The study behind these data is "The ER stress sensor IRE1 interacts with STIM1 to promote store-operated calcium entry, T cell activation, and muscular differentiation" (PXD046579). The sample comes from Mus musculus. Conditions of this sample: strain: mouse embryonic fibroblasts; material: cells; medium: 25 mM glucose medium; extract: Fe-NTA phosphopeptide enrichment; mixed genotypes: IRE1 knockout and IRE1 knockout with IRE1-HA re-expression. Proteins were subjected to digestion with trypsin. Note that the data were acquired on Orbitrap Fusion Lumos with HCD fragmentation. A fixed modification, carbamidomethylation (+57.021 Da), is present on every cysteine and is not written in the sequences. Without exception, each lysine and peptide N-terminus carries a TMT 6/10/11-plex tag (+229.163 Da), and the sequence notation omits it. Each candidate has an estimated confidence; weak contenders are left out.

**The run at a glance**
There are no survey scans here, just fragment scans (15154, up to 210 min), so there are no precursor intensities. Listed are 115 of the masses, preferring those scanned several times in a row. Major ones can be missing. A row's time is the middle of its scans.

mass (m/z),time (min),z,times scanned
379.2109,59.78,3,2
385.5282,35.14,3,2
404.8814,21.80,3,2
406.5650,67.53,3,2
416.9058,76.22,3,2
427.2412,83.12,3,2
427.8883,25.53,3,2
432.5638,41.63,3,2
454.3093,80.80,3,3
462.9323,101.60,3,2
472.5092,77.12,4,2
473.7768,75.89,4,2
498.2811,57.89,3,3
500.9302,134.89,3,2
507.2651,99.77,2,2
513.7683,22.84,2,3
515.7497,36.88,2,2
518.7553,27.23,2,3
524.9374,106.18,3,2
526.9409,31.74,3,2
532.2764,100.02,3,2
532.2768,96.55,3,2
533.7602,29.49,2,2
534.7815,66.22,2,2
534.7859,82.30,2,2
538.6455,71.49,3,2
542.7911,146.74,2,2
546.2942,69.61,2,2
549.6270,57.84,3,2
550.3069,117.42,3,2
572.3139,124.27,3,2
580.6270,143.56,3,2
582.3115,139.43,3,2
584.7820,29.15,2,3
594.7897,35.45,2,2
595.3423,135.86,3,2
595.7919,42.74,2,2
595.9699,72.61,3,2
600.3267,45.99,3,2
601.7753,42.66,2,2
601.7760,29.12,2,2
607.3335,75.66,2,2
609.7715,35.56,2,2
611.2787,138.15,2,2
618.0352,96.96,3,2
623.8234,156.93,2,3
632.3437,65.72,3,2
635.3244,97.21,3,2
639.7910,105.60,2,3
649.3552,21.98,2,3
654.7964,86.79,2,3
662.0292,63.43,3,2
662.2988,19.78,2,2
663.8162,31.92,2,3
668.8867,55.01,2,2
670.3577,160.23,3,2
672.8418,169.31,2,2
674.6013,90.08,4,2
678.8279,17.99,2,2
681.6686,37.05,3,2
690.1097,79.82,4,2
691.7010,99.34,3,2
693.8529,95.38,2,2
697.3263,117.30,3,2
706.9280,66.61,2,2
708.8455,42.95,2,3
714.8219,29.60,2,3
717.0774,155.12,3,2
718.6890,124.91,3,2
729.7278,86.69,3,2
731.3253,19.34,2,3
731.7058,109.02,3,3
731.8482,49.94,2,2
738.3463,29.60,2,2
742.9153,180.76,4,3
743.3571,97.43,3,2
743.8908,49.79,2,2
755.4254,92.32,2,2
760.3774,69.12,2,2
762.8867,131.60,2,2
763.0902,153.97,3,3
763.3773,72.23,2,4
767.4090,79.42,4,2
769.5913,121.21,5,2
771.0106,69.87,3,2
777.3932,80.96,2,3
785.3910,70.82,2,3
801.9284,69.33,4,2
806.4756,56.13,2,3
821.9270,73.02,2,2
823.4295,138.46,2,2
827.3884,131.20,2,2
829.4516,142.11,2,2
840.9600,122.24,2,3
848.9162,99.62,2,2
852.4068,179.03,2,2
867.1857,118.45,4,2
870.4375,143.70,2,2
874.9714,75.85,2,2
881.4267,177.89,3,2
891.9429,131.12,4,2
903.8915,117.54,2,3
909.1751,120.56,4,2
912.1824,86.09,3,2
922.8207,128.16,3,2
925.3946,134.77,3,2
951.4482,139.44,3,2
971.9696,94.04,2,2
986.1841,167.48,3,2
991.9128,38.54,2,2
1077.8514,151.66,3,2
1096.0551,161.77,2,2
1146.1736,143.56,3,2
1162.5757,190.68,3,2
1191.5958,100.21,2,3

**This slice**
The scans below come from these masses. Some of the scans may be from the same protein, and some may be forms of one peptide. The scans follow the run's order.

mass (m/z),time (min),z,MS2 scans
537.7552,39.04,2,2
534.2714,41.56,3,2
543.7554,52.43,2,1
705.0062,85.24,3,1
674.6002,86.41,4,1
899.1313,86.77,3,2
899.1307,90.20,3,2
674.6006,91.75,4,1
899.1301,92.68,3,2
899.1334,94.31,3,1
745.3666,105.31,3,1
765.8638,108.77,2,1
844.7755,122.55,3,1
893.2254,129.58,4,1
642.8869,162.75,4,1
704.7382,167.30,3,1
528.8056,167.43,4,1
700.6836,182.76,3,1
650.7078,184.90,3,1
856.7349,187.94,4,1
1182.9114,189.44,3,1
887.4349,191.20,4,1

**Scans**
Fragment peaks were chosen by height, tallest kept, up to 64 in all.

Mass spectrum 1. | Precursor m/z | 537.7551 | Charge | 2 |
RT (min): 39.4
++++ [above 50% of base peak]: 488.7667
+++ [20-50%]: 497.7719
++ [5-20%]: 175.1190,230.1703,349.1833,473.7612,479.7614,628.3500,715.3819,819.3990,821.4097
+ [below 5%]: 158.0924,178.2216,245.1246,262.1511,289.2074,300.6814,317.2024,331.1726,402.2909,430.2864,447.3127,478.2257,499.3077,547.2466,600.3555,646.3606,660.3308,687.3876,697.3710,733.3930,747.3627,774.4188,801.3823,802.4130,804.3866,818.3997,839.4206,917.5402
Candidate peptides: {"SIS(ph)ESSR": "95%"}
Protein: Pinin (Pnn, O35691)
Fragment annotation:
158.0924 → y1-NH3
175.1190 → y1
230.1703 → whole tag
245.1246 → y2-NH3
262.1511 → y2
289.2074 → a1
317.2024 → b1
331.1726 → y3-H2O
349.1833 → y3
402.2909 → a2
430.2864 → b2
478.2257 → y4
488.7667 → p-H3PO4(2+)
499.3077 → b3-H3PO4
547.2466 → y5-H3PO4
628.3500 → b4-H3PO4
660.3308 → y6-H3PO4
715.3819 → b5-H3PO4
802.4130 → b6-H3PO4

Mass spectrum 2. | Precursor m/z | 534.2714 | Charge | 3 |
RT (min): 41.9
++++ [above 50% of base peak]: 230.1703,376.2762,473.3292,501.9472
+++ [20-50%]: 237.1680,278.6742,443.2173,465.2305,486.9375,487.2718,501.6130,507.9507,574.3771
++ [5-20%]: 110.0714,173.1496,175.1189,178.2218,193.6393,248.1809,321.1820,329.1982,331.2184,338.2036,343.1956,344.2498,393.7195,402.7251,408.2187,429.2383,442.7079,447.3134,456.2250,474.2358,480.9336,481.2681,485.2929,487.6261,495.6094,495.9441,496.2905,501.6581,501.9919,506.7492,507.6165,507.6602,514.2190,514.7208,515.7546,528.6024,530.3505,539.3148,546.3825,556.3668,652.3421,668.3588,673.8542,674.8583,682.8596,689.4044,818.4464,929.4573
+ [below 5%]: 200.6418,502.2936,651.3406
Candidate peptides: {"RTS(ph)EEDTPK": "80%", "RT(ph)SEEDTPK": "15%"}
The doubt is over which residue is modified.
Protein: Inhibitor of growth protein 5 (Ing5, Q9D8Y8)
Fragment annotation for the first candidate:
193.6393 → b1(2+)
230.1703 → whole tag
237.1680 → y2(2+)
278.6742 → b3-H3PO4(2+)
343.1956 → b4-H3PO4(2+)
376.2762 → y1
465.2305 → b6-H3PO4(2+)
473.3292 → y2
501.6130 → p-H3PO4(3+)
514.2190 → b6(2+)
515.7546 → b7-H3PO4(2+)
556.3668 → y3-H2O
574.3771 → y3
689.4044 → y4
818.4464 → y5
929.4573 → b6-H3PO4

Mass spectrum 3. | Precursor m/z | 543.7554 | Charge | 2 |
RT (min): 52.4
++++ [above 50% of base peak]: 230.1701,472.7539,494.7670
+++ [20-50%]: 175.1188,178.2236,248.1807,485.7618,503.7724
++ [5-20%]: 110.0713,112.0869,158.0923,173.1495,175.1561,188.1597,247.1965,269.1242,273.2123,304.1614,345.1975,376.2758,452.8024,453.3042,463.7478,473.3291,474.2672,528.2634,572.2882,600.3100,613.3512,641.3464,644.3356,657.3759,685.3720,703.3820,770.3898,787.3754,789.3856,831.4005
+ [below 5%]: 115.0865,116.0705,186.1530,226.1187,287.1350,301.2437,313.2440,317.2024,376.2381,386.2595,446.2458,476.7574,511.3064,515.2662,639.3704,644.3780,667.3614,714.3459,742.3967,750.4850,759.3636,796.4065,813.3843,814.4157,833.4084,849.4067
Candidate peptides: {"DTS(ph)GLER": "98%"}
Protein: Pinin (Pnn, O35691)
Fragment annotation:
112.0869 → immonium R-NH3
158.0923 → y1-NH3
175.1188 → y1
230.1701 → whole tag
287.1350 → y2-NH3
304.1614 → y2
317.2024 → a1
345.1975 → b1
446.2458 → b2
474.2672 → y4
494.7670 → p-H3PO4(2+)
515.2662 → b3-H3PO4
572.2882 → b4-H3PO4
644.3356 → y6-H3PO4
685.3720 → b5-H3PO4
814.4157 → b6-H3PO4

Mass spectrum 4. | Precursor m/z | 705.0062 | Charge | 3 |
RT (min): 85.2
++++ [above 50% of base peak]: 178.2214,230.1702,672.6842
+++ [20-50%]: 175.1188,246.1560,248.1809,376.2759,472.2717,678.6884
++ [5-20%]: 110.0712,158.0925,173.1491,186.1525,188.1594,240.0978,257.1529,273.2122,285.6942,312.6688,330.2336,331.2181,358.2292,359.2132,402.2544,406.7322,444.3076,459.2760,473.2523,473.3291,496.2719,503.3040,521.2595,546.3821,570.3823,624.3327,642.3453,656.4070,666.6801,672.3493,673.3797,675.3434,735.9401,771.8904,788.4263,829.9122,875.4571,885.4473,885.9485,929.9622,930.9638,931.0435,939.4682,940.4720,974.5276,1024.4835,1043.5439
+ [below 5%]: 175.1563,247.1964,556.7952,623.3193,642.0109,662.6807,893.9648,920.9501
Candidate peptides: {"QNPSRCS(ph)VSLSNVEAR": "90%", "QNPS(ph)RCSVSLSNVEAR": "5%"}
The doubt is over which residue is modified.
Protein: Cytosolic phospholipase A2 (Pla2g4a, P47713)
Fragment annotation for the first candidate:
158.0925 → y1-NH3
175.1188 → y1
230.1702 → whole tag
246.1560 → y2
330.2336 → a1
358.2292 → b1
406.7322 → b5(2+)
472.2717 → b2
521.2595 → b7-H3PO4(2+)
672.3493 → p-H3PO4(3+)
675.3434 → y6
788.4263 → y7
875.4571 → y8
885.4473 → b14-H3PO4(2+)
885.9485 → b14-H3PO4(2+) 13C
974.5276 → y9
1043.5439 → y10-H3PO4

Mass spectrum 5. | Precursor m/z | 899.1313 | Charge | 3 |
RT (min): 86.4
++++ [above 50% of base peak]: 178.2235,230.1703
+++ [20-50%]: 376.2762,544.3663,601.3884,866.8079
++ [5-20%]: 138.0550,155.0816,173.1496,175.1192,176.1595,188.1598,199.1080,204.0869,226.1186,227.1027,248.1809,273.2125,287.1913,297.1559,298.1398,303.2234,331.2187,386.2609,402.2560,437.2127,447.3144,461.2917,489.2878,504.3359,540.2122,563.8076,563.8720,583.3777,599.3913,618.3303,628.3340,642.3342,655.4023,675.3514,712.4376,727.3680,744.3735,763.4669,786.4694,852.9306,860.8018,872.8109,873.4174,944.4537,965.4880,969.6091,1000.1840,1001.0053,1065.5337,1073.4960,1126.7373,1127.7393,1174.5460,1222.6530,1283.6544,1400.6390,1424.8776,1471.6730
Candidate peptides: {"TASEGS(ph)EAETPEAPKQPAK": "99%"}
Protein: La-related protein 7 (Larp7, Q05CL8)
Fragment annotation:
230.1703 → whole tag
297.1559 → int(QPA)
298.1398 → int(PEA)
303.2234 → a1
331.2187 → b1
376.2762 → y1
402.2560 → b2
447.3144 → y2
461.2917 → a3
489.2878 → b3
544.3663 → y3
563.8720 → y6(2+)
583.3777 → int(PKQ)
599.3913 → y7(2+)
618.3303 → b4
655.4023 → y4-NH3
675.3514 → b5
712.4376 → y9(2+)
744.3735 → b6-H3PO4
873.4174 → b7-H3PO4
944.4537 → b8-H3PO4
1073.4960 → b9-H3PO4
1126.7373 → y6
1127.7393 → y6 13C
1174.5460 → b10-H3PO4
1400.6390 → b12-H3PO4
1471.6730 → b13-H3PO4

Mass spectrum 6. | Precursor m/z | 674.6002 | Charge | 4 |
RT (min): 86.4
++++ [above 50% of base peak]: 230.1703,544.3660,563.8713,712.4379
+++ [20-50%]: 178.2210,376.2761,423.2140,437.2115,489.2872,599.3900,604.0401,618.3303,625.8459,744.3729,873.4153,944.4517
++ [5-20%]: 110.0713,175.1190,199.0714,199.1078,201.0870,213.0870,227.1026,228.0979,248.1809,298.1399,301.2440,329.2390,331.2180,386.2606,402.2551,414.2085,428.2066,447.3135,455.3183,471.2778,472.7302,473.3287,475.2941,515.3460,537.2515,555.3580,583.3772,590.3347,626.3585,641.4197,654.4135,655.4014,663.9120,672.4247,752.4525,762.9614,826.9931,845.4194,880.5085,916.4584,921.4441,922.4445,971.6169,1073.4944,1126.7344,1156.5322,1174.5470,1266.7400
Same neutral mass as scan 5, at another charge and at about the same time. The peaks in common include that scan's b4, y1, y2, y3, y6, y6(2+), y7(2+) and y9(2+).
Candidate peptides: {"TASEGS(ph)EAETPEAPKQPAK": "99%"}
Protein: La-related protein 7 (Larp7, Q05CL8)
Fragment annotation:
199.1078 → int(TP)
201.0870 → int(EA)
227.1026 → int(PE)
230.1703 → whole tag
298.1399 → int(PEA)
331.2180 → b1
376.2761 → y1
402.2551 → b2
447.3135 → y2
455.3183 → int(PK)
471.2778 → b3-H2O
475.2941 → y9(3+)
489.2872 → b3
515.3460 → y5(2+)
544.3660 → y3
555.3580 → y6-NH3(2+)
563.8713 → y6(2+)
583.3772 → int(PKQ)
590.3347 → a4
599.3900 → y7(2+)
618.3303 → b4
654.4135 → y4-H2O
655.4014 → y4-NH3
663.9120 → y8(2+)
672.4247 → y4
712.4379 → y9(2+)
744.3729 → b6-H3PO4
752.4525 → int(PEAPK)
762.9614 → y10(2+)
873.4153 → b7-H3PO4
880.5085 → int(PEAPKQ)
944.4517 → b8-H3PO4
1073.4944 → b9-H3PO4
1126.7344 → y6
1174.5470 → b10-H3PO4

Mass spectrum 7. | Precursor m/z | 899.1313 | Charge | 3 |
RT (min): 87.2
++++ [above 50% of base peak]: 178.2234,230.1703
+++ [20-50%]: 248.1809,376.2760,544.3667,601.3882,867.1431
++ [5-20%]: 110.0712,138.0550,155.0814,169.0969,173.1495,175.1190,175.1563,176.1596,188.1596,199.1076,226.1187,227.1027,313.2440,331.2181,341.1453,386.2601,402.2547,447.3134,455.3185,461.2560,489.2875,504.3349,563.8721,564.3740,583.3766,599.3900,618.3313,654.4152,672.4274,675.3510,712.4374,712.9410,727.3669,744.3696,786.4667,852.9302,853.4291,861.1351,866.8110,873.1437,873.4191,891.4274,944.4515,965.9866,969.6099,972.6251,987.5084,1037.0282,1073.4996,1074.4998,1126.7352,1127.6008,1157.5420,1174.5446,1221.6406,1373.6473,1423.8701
Same precursor as scan 5. Recurring here: that scan's b5, y1, y2, y3, y6, y6(2+), y7(2+) and y9(2+).
Candidate peptides: {"TASEGS(ph)EAETPEAPKQPAK": "60%", "TASEGSEAET(ph)PEAPKQPAK": "35%"}
The doubt is over which residue is modified.
Protein: La-related protein 7 (Larp7, Q05CL8)
Fragment annotation for the first candidate:
230.1703 → whole tag
331.2181 → b1
376.2760 → y1
402.2547 → b2
447.3134 → y2
489.2875 → b3
544.3667 → y3
563.8721 → y6(2+)
564.3740 → y6(2+) 13C
583.3766 → int(PKQ)
599.3900 → y7(2+)
618.3313 → b4
654.4152 → y4-H2O
672.4274 → y4
675.3510 → b5
712.4374 → y9(2+)
744.3696 → b6-H3PO4
873.4191 → b7-H3PO4
944.4515 → b8-H3PO4
1073.4996 → b9-H3PO4
1074.4998 → b9-H3PO4 13C
1126.7352 → y6
1174.5446 → b10-H3PO4
1423.8701 → y9

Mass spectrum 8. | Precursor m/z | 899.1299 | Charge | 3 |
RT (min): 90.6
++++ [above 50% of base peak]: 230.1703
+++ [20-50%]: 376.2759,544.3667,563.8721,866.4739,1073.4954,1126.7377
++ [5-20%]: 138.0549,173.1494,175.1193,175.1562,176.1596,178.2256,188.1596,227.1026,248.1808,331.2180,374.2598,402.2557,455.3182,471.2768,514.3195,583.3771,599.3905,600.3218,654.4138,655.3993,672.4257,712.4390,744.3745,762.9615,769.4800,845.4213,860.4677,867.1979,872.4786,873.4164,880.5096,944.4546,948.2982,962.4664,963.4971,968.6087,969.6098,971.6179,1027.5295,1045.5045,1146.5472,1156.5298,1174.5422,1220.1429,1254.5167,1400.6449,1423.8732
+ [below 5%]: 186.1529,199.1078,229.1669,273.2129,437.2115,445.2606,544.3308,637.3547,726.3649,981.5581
The same neutral mass as scan 6, at another charge, but 4 min later. A modification may sit on another residue here, which would move the fragments between the two sites. Recurring here: that scan's y1, y3, y4, y6, y6(2+), y7(2+), y9(2+) and y10(2+).
Candidate peptides: {"TAS(ph)EGSEAETPEAPKQPAK": "80%", "TASEGS(ph)EAETPEAPKQPAK": "20%"}
The doubt is over which residue is modified.
Protein: La-related protein 7 (Larp7, Q05CL8)
Fragment annotation for the first candidate:
199.1078 → int(TP)
227.1026 → int(PE)
230.1703 → whole tag
331.2180 → b1
374.2598 → a2
376.2759 → y1
402.2557 → b2
455.3182 → int(PK)
471.2768 → b3-H3PO4
544.3667 → y3
563.8721 → y6(2+)
583.3771 → int(PKQ)
599.3905 → y7(2+)
600.3218 → b4-H3PO4
654.4138 → y4-H2O
655.3993 → y4-NH3
672.4257 → y4
712.4390 → y9(2+)
744.3745 → b6-H3PO4
762.9615 → y10(2+)
866.4739 → p-H3PO4(3+)
873.4164 → b7-H3PO4
880.5096 → int(PEAPKQ)
944.4546 → b8-H3PO4
963.4971 → b15-H3PO4(2+)
1027.5295 → b16-H3PO4(2+)
1073.4954 → b9-H3PO4
1126.7377 → y6
1174.5422 → b10-H3PO4
1254.5167 → b10-H2O
1400.6449 → b12-H3PO4
1423.8732 → y9

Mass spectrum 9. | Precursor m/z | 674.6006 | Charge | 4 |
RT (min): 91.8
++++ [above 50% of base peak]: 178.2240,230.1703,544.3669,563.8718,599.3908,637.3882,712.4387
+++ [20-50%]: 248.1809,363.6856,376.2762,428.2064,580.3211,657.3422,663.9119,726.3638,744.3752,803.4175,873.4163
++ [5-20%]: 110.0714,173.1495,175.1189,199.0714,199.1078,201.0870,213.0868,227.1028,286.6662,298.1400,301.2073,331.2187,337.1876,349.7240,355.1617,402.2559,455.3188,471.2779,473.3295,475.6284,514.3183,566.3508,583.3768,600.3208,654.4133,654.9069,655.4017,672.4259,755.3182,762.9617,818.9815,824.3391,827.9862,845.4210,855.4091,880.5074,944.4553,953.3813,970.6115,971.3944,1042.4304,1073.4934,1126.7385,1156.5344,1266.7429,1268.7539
Same neutral mass as scan 5, in a different charge state, but 5 min later. A modification may sit on another residue here, which would move the fragments between the two sites. Recurring here: scan 5's b1, b2, y1, y3, y6, y6(2+), y7(2+) and y9(2+).
Candidate peptides: {"TAS(ph)EGSEAETPEAPKQPAK": "99%"}
Protein: La-related protein 7 (Larp7, Q05CL8)
Fragment annotation:
199.1078 → int(TP)
201.0870 → int(EA)
227.1028 → int(PE)
230.1703 → whole tag
298.1400 → int(PEA)
331.2187 → b1
376.2762 → y1
402.2559 → b2
455.3188 → int(PK)
471.2779 → b3-H3PO4
544.3669 → y3
563.8718 → y6(2+)
583.3768 → int(PKQ)
599.3908 → y7(2+)
600.3208 → b4-H3PO4
654.4133 → y4-H2O
654.9069 → y8-H2O(2+)
655.4017 → y4-NH3
657.3422 → b5-H3PO4
663.9119 → y8(2+)
672.4259 → y4
712.4387 → y9(2+)
744.3752 → b6-H3PO4
755.3182 → b5
762.9617 → y10(2+)
824.3391 → b6-H2O
873.4163 → b7-H3PO4
880.5074 → int(PEAPKQ)
944.4553 → b8-H3PO4
953.3813 → b7-H2O
971.3944 → b7
1042.4304 → b8
1073.4934 → b9-H3PO4
1126.7385 → y6

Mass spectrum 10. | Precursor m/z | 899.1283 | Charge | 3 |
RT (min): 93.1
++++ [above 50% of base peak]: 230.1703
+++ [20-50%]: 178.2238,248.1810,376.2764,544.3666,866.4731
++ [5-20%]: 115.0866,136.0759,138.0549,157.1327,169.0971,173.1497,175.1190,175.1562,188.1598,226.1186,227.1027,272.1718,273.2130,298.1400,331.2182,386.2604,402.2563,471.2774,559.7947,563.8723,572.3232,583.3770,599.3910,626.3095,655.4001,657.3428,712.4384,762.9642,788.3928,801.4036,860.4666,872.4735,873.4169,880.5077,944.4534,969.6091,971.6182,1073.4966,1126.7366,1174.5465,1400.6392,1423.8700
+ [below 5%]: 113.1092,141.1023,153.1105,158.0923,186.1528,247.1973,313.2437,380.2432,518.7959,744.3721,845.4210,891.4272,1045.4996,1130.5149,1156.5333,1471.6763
The same neutral mass as scan 6, in a different charge state, but 7 min later. A modification may sit on another residue here, which would move the fragments between the two sites. Recurring here: that scan's b2, y1, y3, y6, y6(2+), y7(2+), y9(2+) and y10(2+).
Candidate peptides: {"TAS(ph)EGSEAETPEAPKQPAK": "95%"}
Protein: La-related protein 7 (Larp7, Q05CL8)
Fragment annotation:
141.1023 → int(AP-CO)
169.0971 → int(AP)
226.1186 → int(QP)
227.1027 → int(PE)
230.1703 → whole tag
298.1400 → int(PEA)
331.2182 → b1
376.2764 → y1
402.2563 → b2
471.2774 → b3-H3PO4
544.3666 → y3
563.8723 → y6(2+)
583.3770 → int(PKQ)
599.3910 → y7(2+)
655.4001 → y4-NH3
657.3428 → b5-H3PO4
712.4384 → y9(2+)
744.3721 → b6-H3PO4
762.9642 → y10(2+)
866.4731 → p-H3PO4(3+)
873.4169 → b7-H3PO4
880.5077 → int(PEAPKQ)
944.4534 → b8-H3PO4
1073.4966 → b9-H3PO4
1126.7366 → y6
1174.5465 → b10-H3PO4
1400.6392 → b12-H3PO4
1423.8700 → y9
1471.6763 → b13-H3PO4

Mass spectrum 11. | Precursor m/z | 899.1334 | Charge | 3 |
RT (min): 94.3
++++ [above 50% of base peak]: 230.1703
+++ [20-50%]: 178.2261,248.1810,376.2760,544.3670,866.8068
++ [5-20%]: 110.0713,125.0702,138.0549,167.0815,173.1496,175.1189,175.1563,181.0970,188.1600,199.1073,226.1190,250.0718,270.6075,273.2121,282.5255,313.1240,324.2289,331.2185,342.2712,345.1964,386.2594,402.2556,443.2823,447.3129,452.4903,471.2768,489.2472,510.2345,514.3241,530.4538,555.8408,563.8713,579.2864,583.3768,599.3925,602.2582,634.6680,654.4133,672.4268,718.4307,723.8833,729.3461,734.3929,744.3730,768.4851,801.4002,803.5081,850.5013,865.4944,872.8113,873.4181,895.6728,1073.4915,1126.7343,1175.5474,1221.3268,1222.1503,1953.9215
Same neutral mass as scan 9, in a different charge state, but 3 min later. Shared peaks include scan 9's b1, b2, y1, y3, y4, y6, y6(2+) and y7(2+).
Candidate peptides: {"TAS(ph)EGSEAETPEAPKQPAK": "80%", "TASEGS(ph)EAETPEAPKQPAK": "20%"}
The doubt is over which residue is modified.
Protein: La-related protein 7 (Larp7, Q05CL8)
Fragment annotation for the first candidate:
230.1703 → whole tag
331.2185 → b1
376.2760 → y1
402.2556 → b2
447.3129 → y2
471.2768 → b3-H3PO4
544.3670 → y3
563.8713 → y6(2+)
583.3768 → int(PKQ)
599.3925 → y7(2+)
654.4133 → y4-H2O
672.4268 → y4
744.3730 → b6-H3PO4
873.4181 → b7-H3PO4
1073.4915 → b9-H3PO4
1126.7343 → y6

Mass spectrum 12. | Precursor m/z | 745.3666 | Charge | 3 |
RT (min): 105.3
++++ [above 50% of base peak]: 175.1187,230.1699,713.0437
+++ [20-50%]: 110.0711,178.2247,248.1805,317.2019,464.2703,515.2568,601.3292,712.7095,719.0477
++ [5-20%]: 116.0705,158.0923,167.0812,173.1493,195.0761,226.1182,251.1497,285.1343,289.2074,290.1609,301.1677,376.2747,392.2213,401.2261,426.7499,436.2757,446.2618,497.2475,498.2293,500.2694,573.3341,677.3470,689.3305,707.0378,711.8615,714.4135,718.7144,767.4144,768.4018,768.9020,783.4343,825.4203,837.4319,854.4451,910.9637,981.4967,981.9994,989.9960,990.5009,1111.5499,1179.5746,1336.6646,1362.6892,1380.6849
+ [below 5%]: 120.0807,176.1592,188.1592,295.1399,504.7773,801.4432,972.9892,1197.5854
Candidate peptides: {"SFHLS(ph)PQEQSIRPQDR": "99%"}
Protein: Kinetochore-associated protein DSN1 homolog (Dsn1, Q9CYC5)
Fragment annotation:
110.0711 → immonium H
120.0807 → immonium F
158.0923 → y1-NH3
175.1187 → y1
226.1182 → int(PQ)
230.1699 → whole tag
251.1497 → int(HL)
285.1343 → int(FH)
289.2074 → a1
301.1677 → b3(2+)
317.2019 → b1
392.2213 → b5-H3PO4(2+)
436.2757 → a2
446.2618 → b2-H2O
464.2703 → b2
497.2475 → y4-H2O
498.2293 → y4-NH3
500.2694 → y8(2+)
504.7773 → b7-H3PO4(2+)
515.2568 → y4
573.3341 → a3
601.3292 → b3
677.3470 → y11(2+)
711.8615 → y12-H3PO4(2+)
712.7095 → p-H3PO4(3+)
714.4135 → b4
767.4144 → y6-NH3
768.4018 → y13-H3PO4(2+)
768.9020 → y13-H3PO4(2+) 13C
783.4343 → b5-H3PO4
854.4451 → y7-NH3
981.4967 → b15-H3PO4(2+)
981.9994 → b15-H3PO4(2+) 13C
1111.5499 → y9-NH3
1336.6646 → y11-NH3

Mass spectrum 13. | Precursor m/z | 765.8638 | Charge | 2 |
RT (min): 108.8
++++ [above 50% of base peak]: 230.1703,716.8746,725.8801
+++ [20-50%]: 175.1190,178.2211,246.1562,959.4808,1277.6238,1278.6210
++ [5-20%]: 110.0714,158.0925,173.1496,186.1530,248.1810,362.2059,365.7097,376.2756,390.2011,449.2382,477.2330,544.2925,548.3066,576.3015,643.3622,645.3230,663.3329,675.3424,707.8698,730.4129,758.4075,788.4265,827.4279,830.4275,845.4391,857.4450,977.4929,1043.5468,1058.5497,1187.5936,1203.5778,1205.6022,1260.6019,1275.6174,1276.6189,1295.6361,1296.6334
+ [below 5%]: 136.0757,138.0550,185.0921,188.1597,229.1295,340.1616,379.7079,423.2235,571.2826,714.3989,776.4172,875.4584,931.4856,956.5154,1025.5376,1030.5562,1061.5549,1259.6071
Relative to scan 4, the neutral mass is about 582.28 Da lighter. The peaks in common include scan 4's y1, y2, y6 and y7.
Candidate peptides: {"CSVS(ph)LSNVEAR": "90%", "CSVSLS(ph)NVEAR": "5%"}
The doubt is over which residue is modified.
Protein: Cytosolic phospholipase A2 (Pla2g4a, P47713)
Fragment annotation for the first candidate:
158.0925 → y1-NH3
175.1190 → y1
229.1295 → y2-NH3
230.1703 → whole tag
246.1562 → y2
362.2059 → a1
390.2011 → b1
449.2382 → a2
477.2330 → b2
548.3066 → a3
571.2826 → y5-NH3
576.3015 → b3
645.3230 → b4-H3PO4
675.3424 → y6
716.8746 → p-H3PO4(2+)
758.4075 → b5-H3PO4
788.4265 → y7
845.4391 → b6-H3PO4
857.4450 → y8-H3PO4
956.5154 → y9-H3PO4
959.4808 → b7-H3PO4
1043.5468 → y10-H3PO4
1058.5497 → b8-H3PO4
1187.5936 → b9-H3PO4

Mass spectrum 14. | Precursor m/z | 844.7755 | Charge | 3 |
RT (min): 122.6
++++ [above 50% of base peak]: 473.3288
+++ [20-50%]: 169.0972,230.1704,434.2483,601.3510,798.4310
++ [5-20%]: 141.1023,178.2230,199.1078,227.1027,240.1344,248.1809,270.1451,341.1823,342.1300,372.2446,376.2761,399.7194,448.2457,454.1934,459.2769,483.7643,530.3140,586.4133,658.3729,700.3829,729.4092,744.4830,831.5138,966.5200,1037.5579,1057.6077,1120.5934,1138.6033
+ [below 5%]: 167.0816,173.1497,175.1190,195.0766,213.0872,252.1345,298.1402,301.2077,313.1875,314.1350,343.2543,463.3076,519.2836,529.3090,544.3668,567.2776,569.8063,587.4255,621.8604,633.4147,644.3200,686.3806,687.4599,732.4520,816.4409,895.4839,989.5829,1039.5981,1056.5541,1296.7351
Candidate peptides: {"AASAAGAS(ph)PAATPAAPESGTIPK": "99%"}
Protein: Alkyldihydroxyacetonephosphate synthase, peroxisomal (Agps, Q8C0I1)
Fragment annotation:
141.1023 → int(PA-CO)
169.0972 → int(PA)
199.1078 → int(TP)
227.1027 → int(PE)
230.1704 → whole tag
240.1344 → int(PAA)
252.1345 → int(ATP-H2O)
270.1451 → int(ATP)
298.1402 → int(APE)
301.2077 → b1
314.1350 → int(PES)
341.1823 → int(PAAT)
372.2446 → b2
376.2761 → y1
459.2769 → b3
473.3288 → y2
529.3090 → y8(2+)
530.3140 → b4
586.4133 → y3
601.3510 → b5
658.3729 → b6
687.4599 → y4
729.4092 → b7
744.4830 → y5
798.4310 → b8-H3PO4
831.5138 → y6
895.4839 → b9-H3PO4
966.5200 → b10-H3PO4
1037.5579 → b11-H3PO4
1039.5981 → y8-H2O
1057.6077 → y8
1138.6033 → b12-H3PO4
1296.7351 → y11

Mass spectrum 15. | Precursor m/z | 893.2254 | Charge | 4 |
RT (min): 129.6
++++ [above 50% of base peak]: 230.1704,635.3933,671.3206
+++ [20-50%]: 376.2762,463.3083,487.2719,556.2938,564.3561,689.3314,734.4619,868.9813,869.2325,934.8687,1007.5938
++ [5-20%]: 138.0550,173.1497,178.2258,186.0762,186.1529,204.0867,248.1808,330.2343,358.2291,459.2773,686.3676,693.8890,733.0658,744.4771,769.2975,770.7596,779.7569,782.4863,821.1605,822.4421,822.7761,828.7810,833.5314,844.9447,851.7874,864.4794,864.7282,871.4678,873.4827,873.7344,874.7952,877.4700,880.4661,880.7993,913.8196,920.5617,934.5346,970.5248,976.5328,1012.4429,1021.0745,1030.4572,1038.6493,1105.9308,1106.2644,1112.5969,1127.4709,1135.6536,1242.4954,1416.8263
Candidate peptides: {"QES(ph)DPEDDDVKKPALQSSVVATSK": "99%"}
Protein: Pinin (Pnn, O35691)
Fragment annotation:
230.1704 → whole tag
330.2343 → a1
358.2291 → b1
376.2762 → y1
459.2773 → a2
463.3083 → y2
487.2719 → b2
556.2938 → b3-H3PO4
564.3561 → y3
635.3933 → y4
671.3206 → b4-H3PO4
734.4619 → y5
769.2975 → b4
782.4863 → y16(3+)
833.5314 → y6
920.5617 → y7
934.5346 → y20(3+)
934.8687 → y20(3+) 13C
1007.5938 → y8
1012.4429 → b7-H3PO4
1112.5969 → b14-H3PO4(2+)
1127.4709 → b8-H3PO4
1135.6536 → y9
1242.4954 → b9-H3PO4
1416.8263 → y12

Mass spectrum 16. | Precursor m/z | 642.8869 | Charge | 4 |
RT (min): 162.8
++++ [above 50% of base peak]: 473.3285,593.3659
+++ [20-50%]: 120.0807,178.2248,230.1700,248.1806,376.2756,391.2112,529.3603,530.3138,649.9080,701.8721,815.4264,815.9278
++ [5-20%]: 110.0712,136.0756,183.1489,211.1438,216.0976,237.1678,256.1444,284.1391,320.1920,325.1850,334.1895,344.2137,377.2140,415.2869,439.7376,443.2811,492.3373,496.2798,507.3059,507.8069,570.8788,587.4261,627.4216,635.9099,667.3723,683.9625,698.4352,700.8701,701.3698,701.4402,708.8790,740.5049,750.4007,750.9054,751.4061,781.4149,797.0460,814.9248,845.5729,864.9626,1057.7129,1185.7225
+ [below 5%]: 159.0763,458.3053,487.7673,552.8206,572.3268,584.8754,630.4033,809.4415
Candidate peptides: {"NVSHNPLLLLT(ph)PQKVK": "99%"}
Protein: Cytosolic phospholipase A2 (Pla2g4a, P47713)
Fragment annotation:
110.0712 → immonium H
230.1700 → whole tag
325.1850 → b4-H2O(2+)
334.1895 → b4(2+)
344.2137 → b1
376.2756 → y1
391.2112 → b5(2+)
415.2869 → a2
439.7376 → b6(2+)
443.2811 → b2
487.7673 → b7-NH3(2+)
496.2798 → b7(2+)
529.3603 → y5(2+)
530.3138 → b3
552.8206 → b8(2+)
570.8788 → y6-H3PO4(2+)
627.4216 → y7-H3PO4(2+)
667.3723 → b4
683.9625 → y8-H3PO4(2+)
740.5049 → y9-H3PO4(2+)
781.4149 → b5
797.0460 → y10-H3PO4(2+)
845.5729 → y11-H3PO4(2+)
1057.7129 → y5

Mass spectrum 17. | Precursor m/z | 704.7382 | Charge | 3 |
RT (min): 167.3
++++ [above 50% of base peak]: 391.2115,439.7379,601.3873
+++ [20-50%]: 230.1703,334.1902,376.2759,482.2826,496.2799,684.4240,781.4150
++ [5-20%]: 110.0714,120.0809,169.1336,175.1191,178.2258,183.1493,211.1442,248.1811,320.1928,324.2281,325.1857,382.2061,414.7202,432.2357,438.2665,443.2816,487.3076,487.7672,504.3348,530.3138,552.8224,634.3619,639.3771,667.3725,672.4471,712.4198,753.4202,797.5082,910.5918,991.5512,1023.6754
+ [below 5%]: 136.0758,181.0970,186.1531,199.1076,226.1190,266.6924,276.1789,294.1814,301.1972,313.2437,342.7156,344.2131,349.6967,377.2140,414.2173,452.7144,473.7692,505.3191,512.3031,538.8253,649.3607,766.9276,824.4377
Relative to scan 16, this peptide measures about 456.33 Da lighter. Recurring here: that scan's b4, b4(2+), b5, b5(2+), b6(2+), b7(2+), b8(2+) and y1. Moved by the same mass, divided by the ion's charge: that scan's y5 to 601.3873 (y3 here), y5(2+) to 301.1972 (y3(2+) here).
Candidate peptides: {"NVSHNPLLLLT(ph)PQK": "99%"}
Protein: Cytosolic phospholipase A2 (Pla2g4a, P47713)
Fragment annotation:
110.0714 → immonium H
183.1493 → int(PL-CO)
211.1442 → int(PL)
226.1190 → int(PQ)
230.1703 → whole tag
301.1972 → y3(2+)
324.2281 → int(PLL)
325.1857 → b4-H2O(2+)
334.1902 → b4(2+)
342.7156 → y4-H3PO4(2+)
344.2131 → b1
376.2759 → y1
382.2061 → b5-H2O(2+)
391.2115 → b5(2+)
439.7379 → b6(2+)
443.2816 → b2
487.3076 → y2-NH3
487.7672 → b7-NH3(2+)
496.2799 → b7(2+)
504.3348 → y2
512.3031 → b3-H2O
530.3138 → b3
552.8224 → b8(2+)
601.3873 → y3
639.3771 → a4
649.3607 → b4-H2O
667.3725 → b4
684.4240 → y4-H3PO4
753.4202 → a5
781.4150 → b5
797.5082 → y5-H3PO4
910.5918 → y6-H3PO4
991.5512 → b7
1023.6754 → y7-H3PO4

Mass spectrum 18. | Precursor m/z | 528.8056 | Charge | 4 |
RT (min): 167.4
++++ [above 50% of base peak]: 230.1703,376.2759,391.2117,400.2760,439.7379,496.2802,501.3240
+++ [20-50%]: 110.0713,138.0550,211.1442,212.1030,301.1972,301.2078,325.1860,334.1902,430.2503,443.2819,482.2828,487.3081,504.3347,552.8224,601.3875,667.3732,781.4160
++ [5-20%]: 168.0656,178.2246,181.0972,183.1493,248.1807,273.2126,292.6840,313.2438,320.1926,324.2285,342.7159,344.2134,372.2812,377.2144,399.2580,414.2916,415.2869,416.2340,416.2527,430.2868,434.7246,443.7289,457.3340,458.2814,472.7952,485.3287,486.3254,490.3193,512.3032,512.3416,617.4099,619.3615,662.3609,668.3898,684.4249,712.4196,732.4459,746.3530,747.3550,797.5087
The same neutral mass as scan 17, at another charge and at about the same time. Shared peaks include scan 17's b5(2+), b6(2+), b7(2+), b8(2+), y1, y2, y3 and y3(2+).
Candidate peptides: {"NVSHNPLLLLT(ph)PQK": "99%"}
Protein: Cytosolic phospholipase A2 (Pla2g4a, P47713)
Fragment annotation:
110.0713 → immonium H
183.1493 → int(PL-CO)
211.1442 → int(PL)
212.1030 → int(NP)
230.1703 → whole tag
292.6840 → y3-NH3(2+)
301.1972 → y3(2+)
324.2285 → int(PLL)
325.1860 → b4-H2O(2+)
334.1902 → b4(2+)
342.7159 → y4-H3PO4(2+)
344.2134 → b1
376.2759 → y1
391.2117 → b5(2+)
399.2580 → y5-H3PO4(2+)
415.2869 → a2
439.7379 → b6(2+)
443.2819 → b2
486.3254 → y2-H2O
487.3081 → y2-NH3
496.2802 → b7(2+)
504.3347 → y2
512.3032 → b3-H2O
512.3416 → y7-H3PO4(2+)
552.8224 → b8(2+)
601.3875 → y3
617.4099 → y9-H3PO4(2+)
667.3732 → b4
684.4249 → y4-H3PO4
781.4160 → b5
797.5087 → y5-H3PO4

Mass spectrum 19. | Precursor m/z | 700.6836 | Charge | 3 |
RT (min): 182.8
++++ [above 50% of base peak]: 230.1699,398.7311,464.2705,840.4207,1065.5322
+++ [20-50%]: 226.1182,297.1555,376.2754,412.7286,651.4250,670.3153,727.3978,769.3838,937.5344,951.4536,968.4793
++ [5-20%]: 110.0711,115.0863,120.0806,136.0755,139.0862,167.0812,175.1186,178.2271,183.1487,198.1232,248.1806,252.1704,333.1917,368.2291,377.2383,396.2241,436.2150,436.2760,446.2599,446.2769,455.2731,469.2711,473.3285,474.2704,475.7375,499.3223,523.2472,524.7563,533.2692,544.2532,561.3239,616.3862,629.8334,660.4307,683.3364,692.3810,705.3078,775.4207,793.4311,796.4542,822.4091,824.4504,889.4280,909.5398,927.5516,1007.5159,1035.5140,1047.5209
Candidate peptides: {"FSPPS(ph)PLPQAVFSSSSR": "99%"}
Protein: Transcriptional enhancer factor TEF-5 (Tead3, P70210)
Fragment annotation:
120.0806 → immonium F
175.1186 → y1
198.1232 → int(PQ-CO)
226.1182 → int(PQ)
230.1699 → whole tag
297.1555 → int(PQA)
377.2383 → b1
396.2241 → int(PQAV)
436.2150 → y4
436.2760 → a2
446.2599 → b2-H2O
464.2705 → b2
475.7375 → y9-H2O(2+)
523.2472 → y5
524.7563 → y10-NH3(2+)
533.2692 → y10(2+)
561.3239 → b3
670.3153 → y6
727.3978 → b5-H3PO4
769.3838 → y7
822.4091 → y8-H2O
824.4504 → b6-H3PO4
840.4207 → y8
937.5344 → b7-H3PO4
951.4536 → y9-NH3
968.4793 → y9
1007.5159 → a7
1035.5140 → b7
1047.5209 → y10-H2O
1065.5322 → y10

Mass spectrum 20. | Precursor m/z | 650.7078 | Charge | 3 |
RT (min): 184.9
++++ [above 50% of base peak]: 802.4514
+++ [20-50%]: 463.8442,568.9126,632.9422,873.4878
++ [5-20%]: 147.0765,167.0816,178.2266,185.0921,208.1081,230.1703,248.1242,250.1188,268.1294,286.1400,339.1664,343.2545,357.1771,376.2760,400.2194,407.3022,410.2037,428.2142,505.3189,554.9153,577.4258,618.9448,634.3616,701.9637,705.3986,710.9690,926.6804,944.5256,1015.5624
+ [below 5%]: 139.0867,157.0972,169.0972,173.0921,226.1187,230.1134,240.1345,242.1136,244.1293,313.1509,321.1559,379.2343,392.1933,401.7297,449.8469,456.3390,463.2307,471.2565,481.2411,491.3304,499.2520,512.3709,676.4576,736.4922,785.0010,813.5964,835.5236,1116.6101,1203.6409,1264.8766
Candidate peptides: {"LLKLPLQSS(ph)PSTQ": "95%"}
Protein: Kinetochore-associated protein DSN1 homolog (Dsn1, Q9CYC5)
Fragment annotation:
147.0765 → y1
230.1134 → y2-H2O
230.1703 → whole tag
248.1242 → y2
268.1294 → int(PST-H2O)
286.1400 → int(PST)
343.2545 → b1
407.3022 → b3(2+)
456.3390 → b2
463.8442 → b4(2+)
512.3709 → b5(2+)
568.9126 → b6(2+)
632.9422 → b7(2+)
676.4576 → b8(2+)
710.9690 → b9-H3PO4(2+)
813.5964 → b3
926.6804 → b4
1264.8766 → b7

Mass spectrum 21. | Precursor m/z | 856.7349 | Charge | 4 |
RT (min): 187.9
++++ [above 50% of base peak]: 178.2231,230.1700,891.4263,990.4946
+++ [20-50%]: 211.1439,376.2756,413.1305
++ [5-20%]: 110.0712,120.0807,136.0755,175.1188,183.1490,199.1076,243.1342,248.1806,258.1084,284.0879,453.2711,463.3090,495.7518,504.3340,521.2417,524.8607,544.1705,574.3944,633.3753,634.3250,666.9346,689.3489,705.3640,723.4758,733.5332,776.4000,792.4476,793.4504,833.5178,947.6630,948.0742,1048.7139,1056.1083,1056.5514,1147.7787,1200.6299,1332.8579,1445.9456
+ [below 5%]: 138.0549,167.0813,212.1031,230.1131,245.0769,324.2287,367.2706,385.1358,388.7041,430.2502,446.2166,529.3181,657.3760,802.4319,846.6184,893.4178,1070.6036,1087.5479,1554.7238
Candidate peptides: {"MCLAADVPLIESGTAGYLGQVTTIKK": "99%"}
Protein: SUMO-activating enzyme subunit 2 (Uba2, Q9Z1F9)
Fragment annotation:
136.0755 → immonium Y
183.1490 → int(PL-CO)
211.1439 → int(PL)
212.1031 → int(GTA-H2O)
230.1131 → int(GTA)
230.1700 → whole tag
243.1342 → int(IE)
258.1084 → int(AAD)
324.2287 → int(PLI)
367.2706 → y2(2+)
376.2756 → y1
453.2711 → int(PLIE)
521.2417 → b2
524.8607 → y5(2+)
574.3944 → y6(2+)
634.3250 → b3
666.9346 → y8(2+)
705.3640 → b4
723.4758 → y9(2+)
733.5332 → y2
776.4000 → b5
833.5178 → y11(2+)
846.6184 → y3
891.4263 → b6
947.6630 → y4
948.0742 → y14(2+)
990.4946 → b7
1048.7139 → y5
1056.1083 → y16(2+)
1087.5479 → b8
1147.7787 → y6
1200.6299 → b9
1332.8579 → y8
1445.9456 → y9

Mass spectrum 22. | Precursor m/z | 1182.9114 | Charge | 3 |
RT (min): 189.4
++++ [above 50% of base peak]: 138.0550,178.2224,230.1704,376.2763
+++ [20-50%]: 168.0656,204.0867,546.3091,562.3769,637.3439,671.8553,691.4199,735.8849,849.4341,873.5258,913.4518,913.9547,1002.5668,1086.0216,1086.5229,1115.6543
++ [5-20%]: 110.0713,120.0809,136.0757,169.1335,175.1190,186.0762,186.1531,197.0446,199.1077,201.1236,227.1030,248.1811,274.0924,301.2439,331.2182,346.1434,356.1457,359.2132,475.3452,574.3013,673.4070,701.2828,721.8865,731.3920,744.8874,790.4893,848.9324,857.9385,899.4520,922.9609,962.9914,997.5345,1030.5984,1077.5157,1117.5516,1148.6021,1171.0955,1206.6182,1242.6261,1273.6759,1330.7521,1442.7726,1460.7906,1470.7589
Candidate peptides: {"EGEKQQDS(ph)QPEEVM(ox)DVLEMVESVK": "99%"}
Protein: Pinin (Pnn, O35691)
Fragment annotation:
230.1704 → whole tag
331.2182 → a1
356.1457 → int(PEE)
359.2132 → b1
376.2763 → y1
475.3452 → y2
562.3769 → y3
637.3439 → b7(2+)
671.8553 → b8-H3PO4(2+)
673.4070 → y4-H2O
691.4199 → y4
735.8849 → b9-H3PO4(2+)
790.4893 → y5
848.9324 → b11-H3PO4(2+)
849.4341 → b11-H3PO4(2+) 13C
913.4518 → b12-H3PO4(2+)
913.9547 → b12-H3PO4(2+) 13C
962.9914 → b13-H3PO4(2+)
1030.5984 → b5
1273.6759 → b7
1460.7906 → y11-CH4SO
1470.7589 → b9-H3PO4

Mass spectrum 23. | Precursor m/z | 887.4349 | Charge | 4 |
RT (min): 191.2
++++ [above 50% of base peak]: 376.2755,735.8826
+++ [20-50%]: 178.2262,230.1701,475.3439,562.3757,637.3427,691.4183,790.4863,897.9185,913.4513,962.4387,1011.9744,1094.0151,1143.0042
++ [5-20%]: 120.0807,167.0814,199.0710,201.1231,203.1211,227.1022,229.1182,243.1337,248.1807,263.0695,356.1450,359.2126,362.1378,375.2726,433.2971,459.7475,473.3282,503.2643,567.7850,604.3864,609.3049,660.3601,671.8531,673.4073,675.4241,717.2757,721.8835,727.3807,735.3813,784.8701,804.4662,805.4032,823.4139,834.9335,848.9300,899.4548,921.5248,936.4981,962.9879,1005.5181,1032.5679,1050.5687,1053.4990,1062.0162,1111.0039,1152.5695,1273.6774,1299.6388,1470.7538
The same neutral mass as scan 22, at another charge, but 2 min later. The peaks in common include that scan's b1, b7, b7(2+), y1, y2, y3, y4 and y5.
Candidate peptides: {"EGEKQQDS(ph)QPEEVM(ox)DVLEMVESVK": "99%"}
Protein: Pinin (Pnn, O35691)
Fragment annotation:
201.1231 → int(EV-CO)
227.1022 → int(PE)
229.1182 → int(EV)
230.1701 → whole tag
243.1337 → int(LE)
263.0695 → int(M(ox)D)
356.1450 → int(PEE)
359.2126 → b1
362.1378 → int(VM(ox)D)
376.2755 → y1
475.3439 → y2
562.3757 → y3
637.3427 → b7(2+)
671.8531 → b8-H3PO4(2+)
673.4073 → y4-H2O
691.4183 → y4
717.2757 → int(PEEVM(ox)D)
735.8826 → b9-H3PO4(2+)
784.8701 → b9(2+)
790.4863 → y5
848.9300 → b11-H3PO4(2+)
897.9185 → b11(2+)
913.4513 → b12-H3PO4(2+)
921.5248 → y6
962.4387 → b12(2+)
962.9879 → b13-H3PO4(2+)
1011.9744 → b13(2+)
1032.5679 → y7-H2O
1050.5687 → y7
1094.0151 → b15-H3PO4(2+)
1143.0042 → b15(2+)
1273.6774 → b7
1470.7538 → b9-H3PO4
Looks chimeric with: NYASASLSEFLSEEVEAEVK [z=3] - y3 604.3864, y4 675.4241, y5 804.4662, b6 823.4139, b7 936.4981, b9 1152.5695, b10 1299.6388

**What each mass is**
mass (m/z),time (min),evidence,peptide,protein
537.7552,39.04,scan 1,SIS(ph)ESSR,Pnn
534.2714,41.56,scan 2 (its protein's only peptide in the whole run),RTS(ph)EEDTPK (site uncertain),Ing5 (rests on one peptide)
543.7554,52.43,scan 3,DTS(ph)GLER,Pnn
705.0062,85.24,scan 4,QNPSRCS(ph)VSLSNVEAR (site uncertain),Pla2g4a
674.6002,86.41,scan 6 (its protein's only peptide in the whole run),TASEGS(ph)EAETPEAPKQPAK,Larp7 (rests on one peptide)
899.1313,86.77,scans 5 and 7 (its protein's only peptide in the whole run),TASEGS(ph)EAETPEAPKQPAK,Larp7 (rests on one peptide)
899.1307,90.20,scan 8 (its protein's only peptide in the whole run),TAS(ph)EGSEAETPEAPKQPAK (site uncertain),Larp7 (rests on one peptide)
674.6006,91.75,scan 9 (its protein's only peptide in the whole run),TAS(ph)EGSEAETPEAPKQPAK,Larp7 (rests on one peptide)
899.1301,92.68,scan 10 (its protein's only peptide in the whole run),TAS(ph)EGSEAETPEAPKQPAK,Larp7 (rests on one peptide)
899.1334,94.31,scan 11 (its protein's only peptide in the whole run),TAS(ph)EGSEAETPEAPKQPAK (site uncertain),Larp7 (rests on one peptide)
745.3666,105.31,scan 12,SFHLS(ph)PQEQSIRPQDR,Dsn1
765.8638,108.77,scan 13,CSVS(ph)LSNVEAR (site uncertain),Pla2g4a
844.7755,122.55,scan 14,AASAAGAS(ph)PAATPAAPESGTIPK,Agps
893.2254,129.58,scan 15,QES(ph)DPEDDDVKKPALQSSVVATSK,Pnn
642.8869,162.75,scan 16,NVSHNPLLLLT(ph)PQKVK,Pla2g4a
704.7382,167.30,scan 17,NVSHNPLLLLT(ph)PQK,Pla2g4a
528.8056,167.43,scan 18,NVSHNPLLLLT(ph)PQK,Pla2g4a
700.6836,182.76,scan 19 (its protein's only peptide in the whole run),FSPPS(ph)PLPQAVFSSSSR,Tead3 (rests on one peptide)
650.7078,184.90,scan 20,LLKLPLQSS(ph)PSTQ,Dsn1
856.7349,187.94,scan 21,MCLAADVPLIESGTAGYLGQVTTIKK,Uba2
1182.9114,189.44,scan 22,EGEKQQDS(ph)QPEEVM(ox)DVLEMVESVK,Pnn
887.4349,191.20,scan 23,EGEKQQDS(ph)QPEEVM(ox)DVLEMVESVK,Pnn

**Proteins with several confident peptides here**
- Scans 1, 3, 15, 22 and 23: 4 peptides of Pinin (Pnn, O35691). These scans cover residues 98-121, 373-396, 664-670 and 698-704 of its 725 residues.
- Scans 4, 13, 16, 17 and 18: 4 peptides of Cytosolic phospholipase A2 (Pla2g4a, P47713). These scans cover residues 258-273 and 720-735 of its 748 residues.
- Scans 12 and 20: 2 peptides of Kinetochore-associated protein DSN1 homolog (Dsn1, Q9CYC5). These scans cover residues 75-90 and 336-348 of its 348 residues.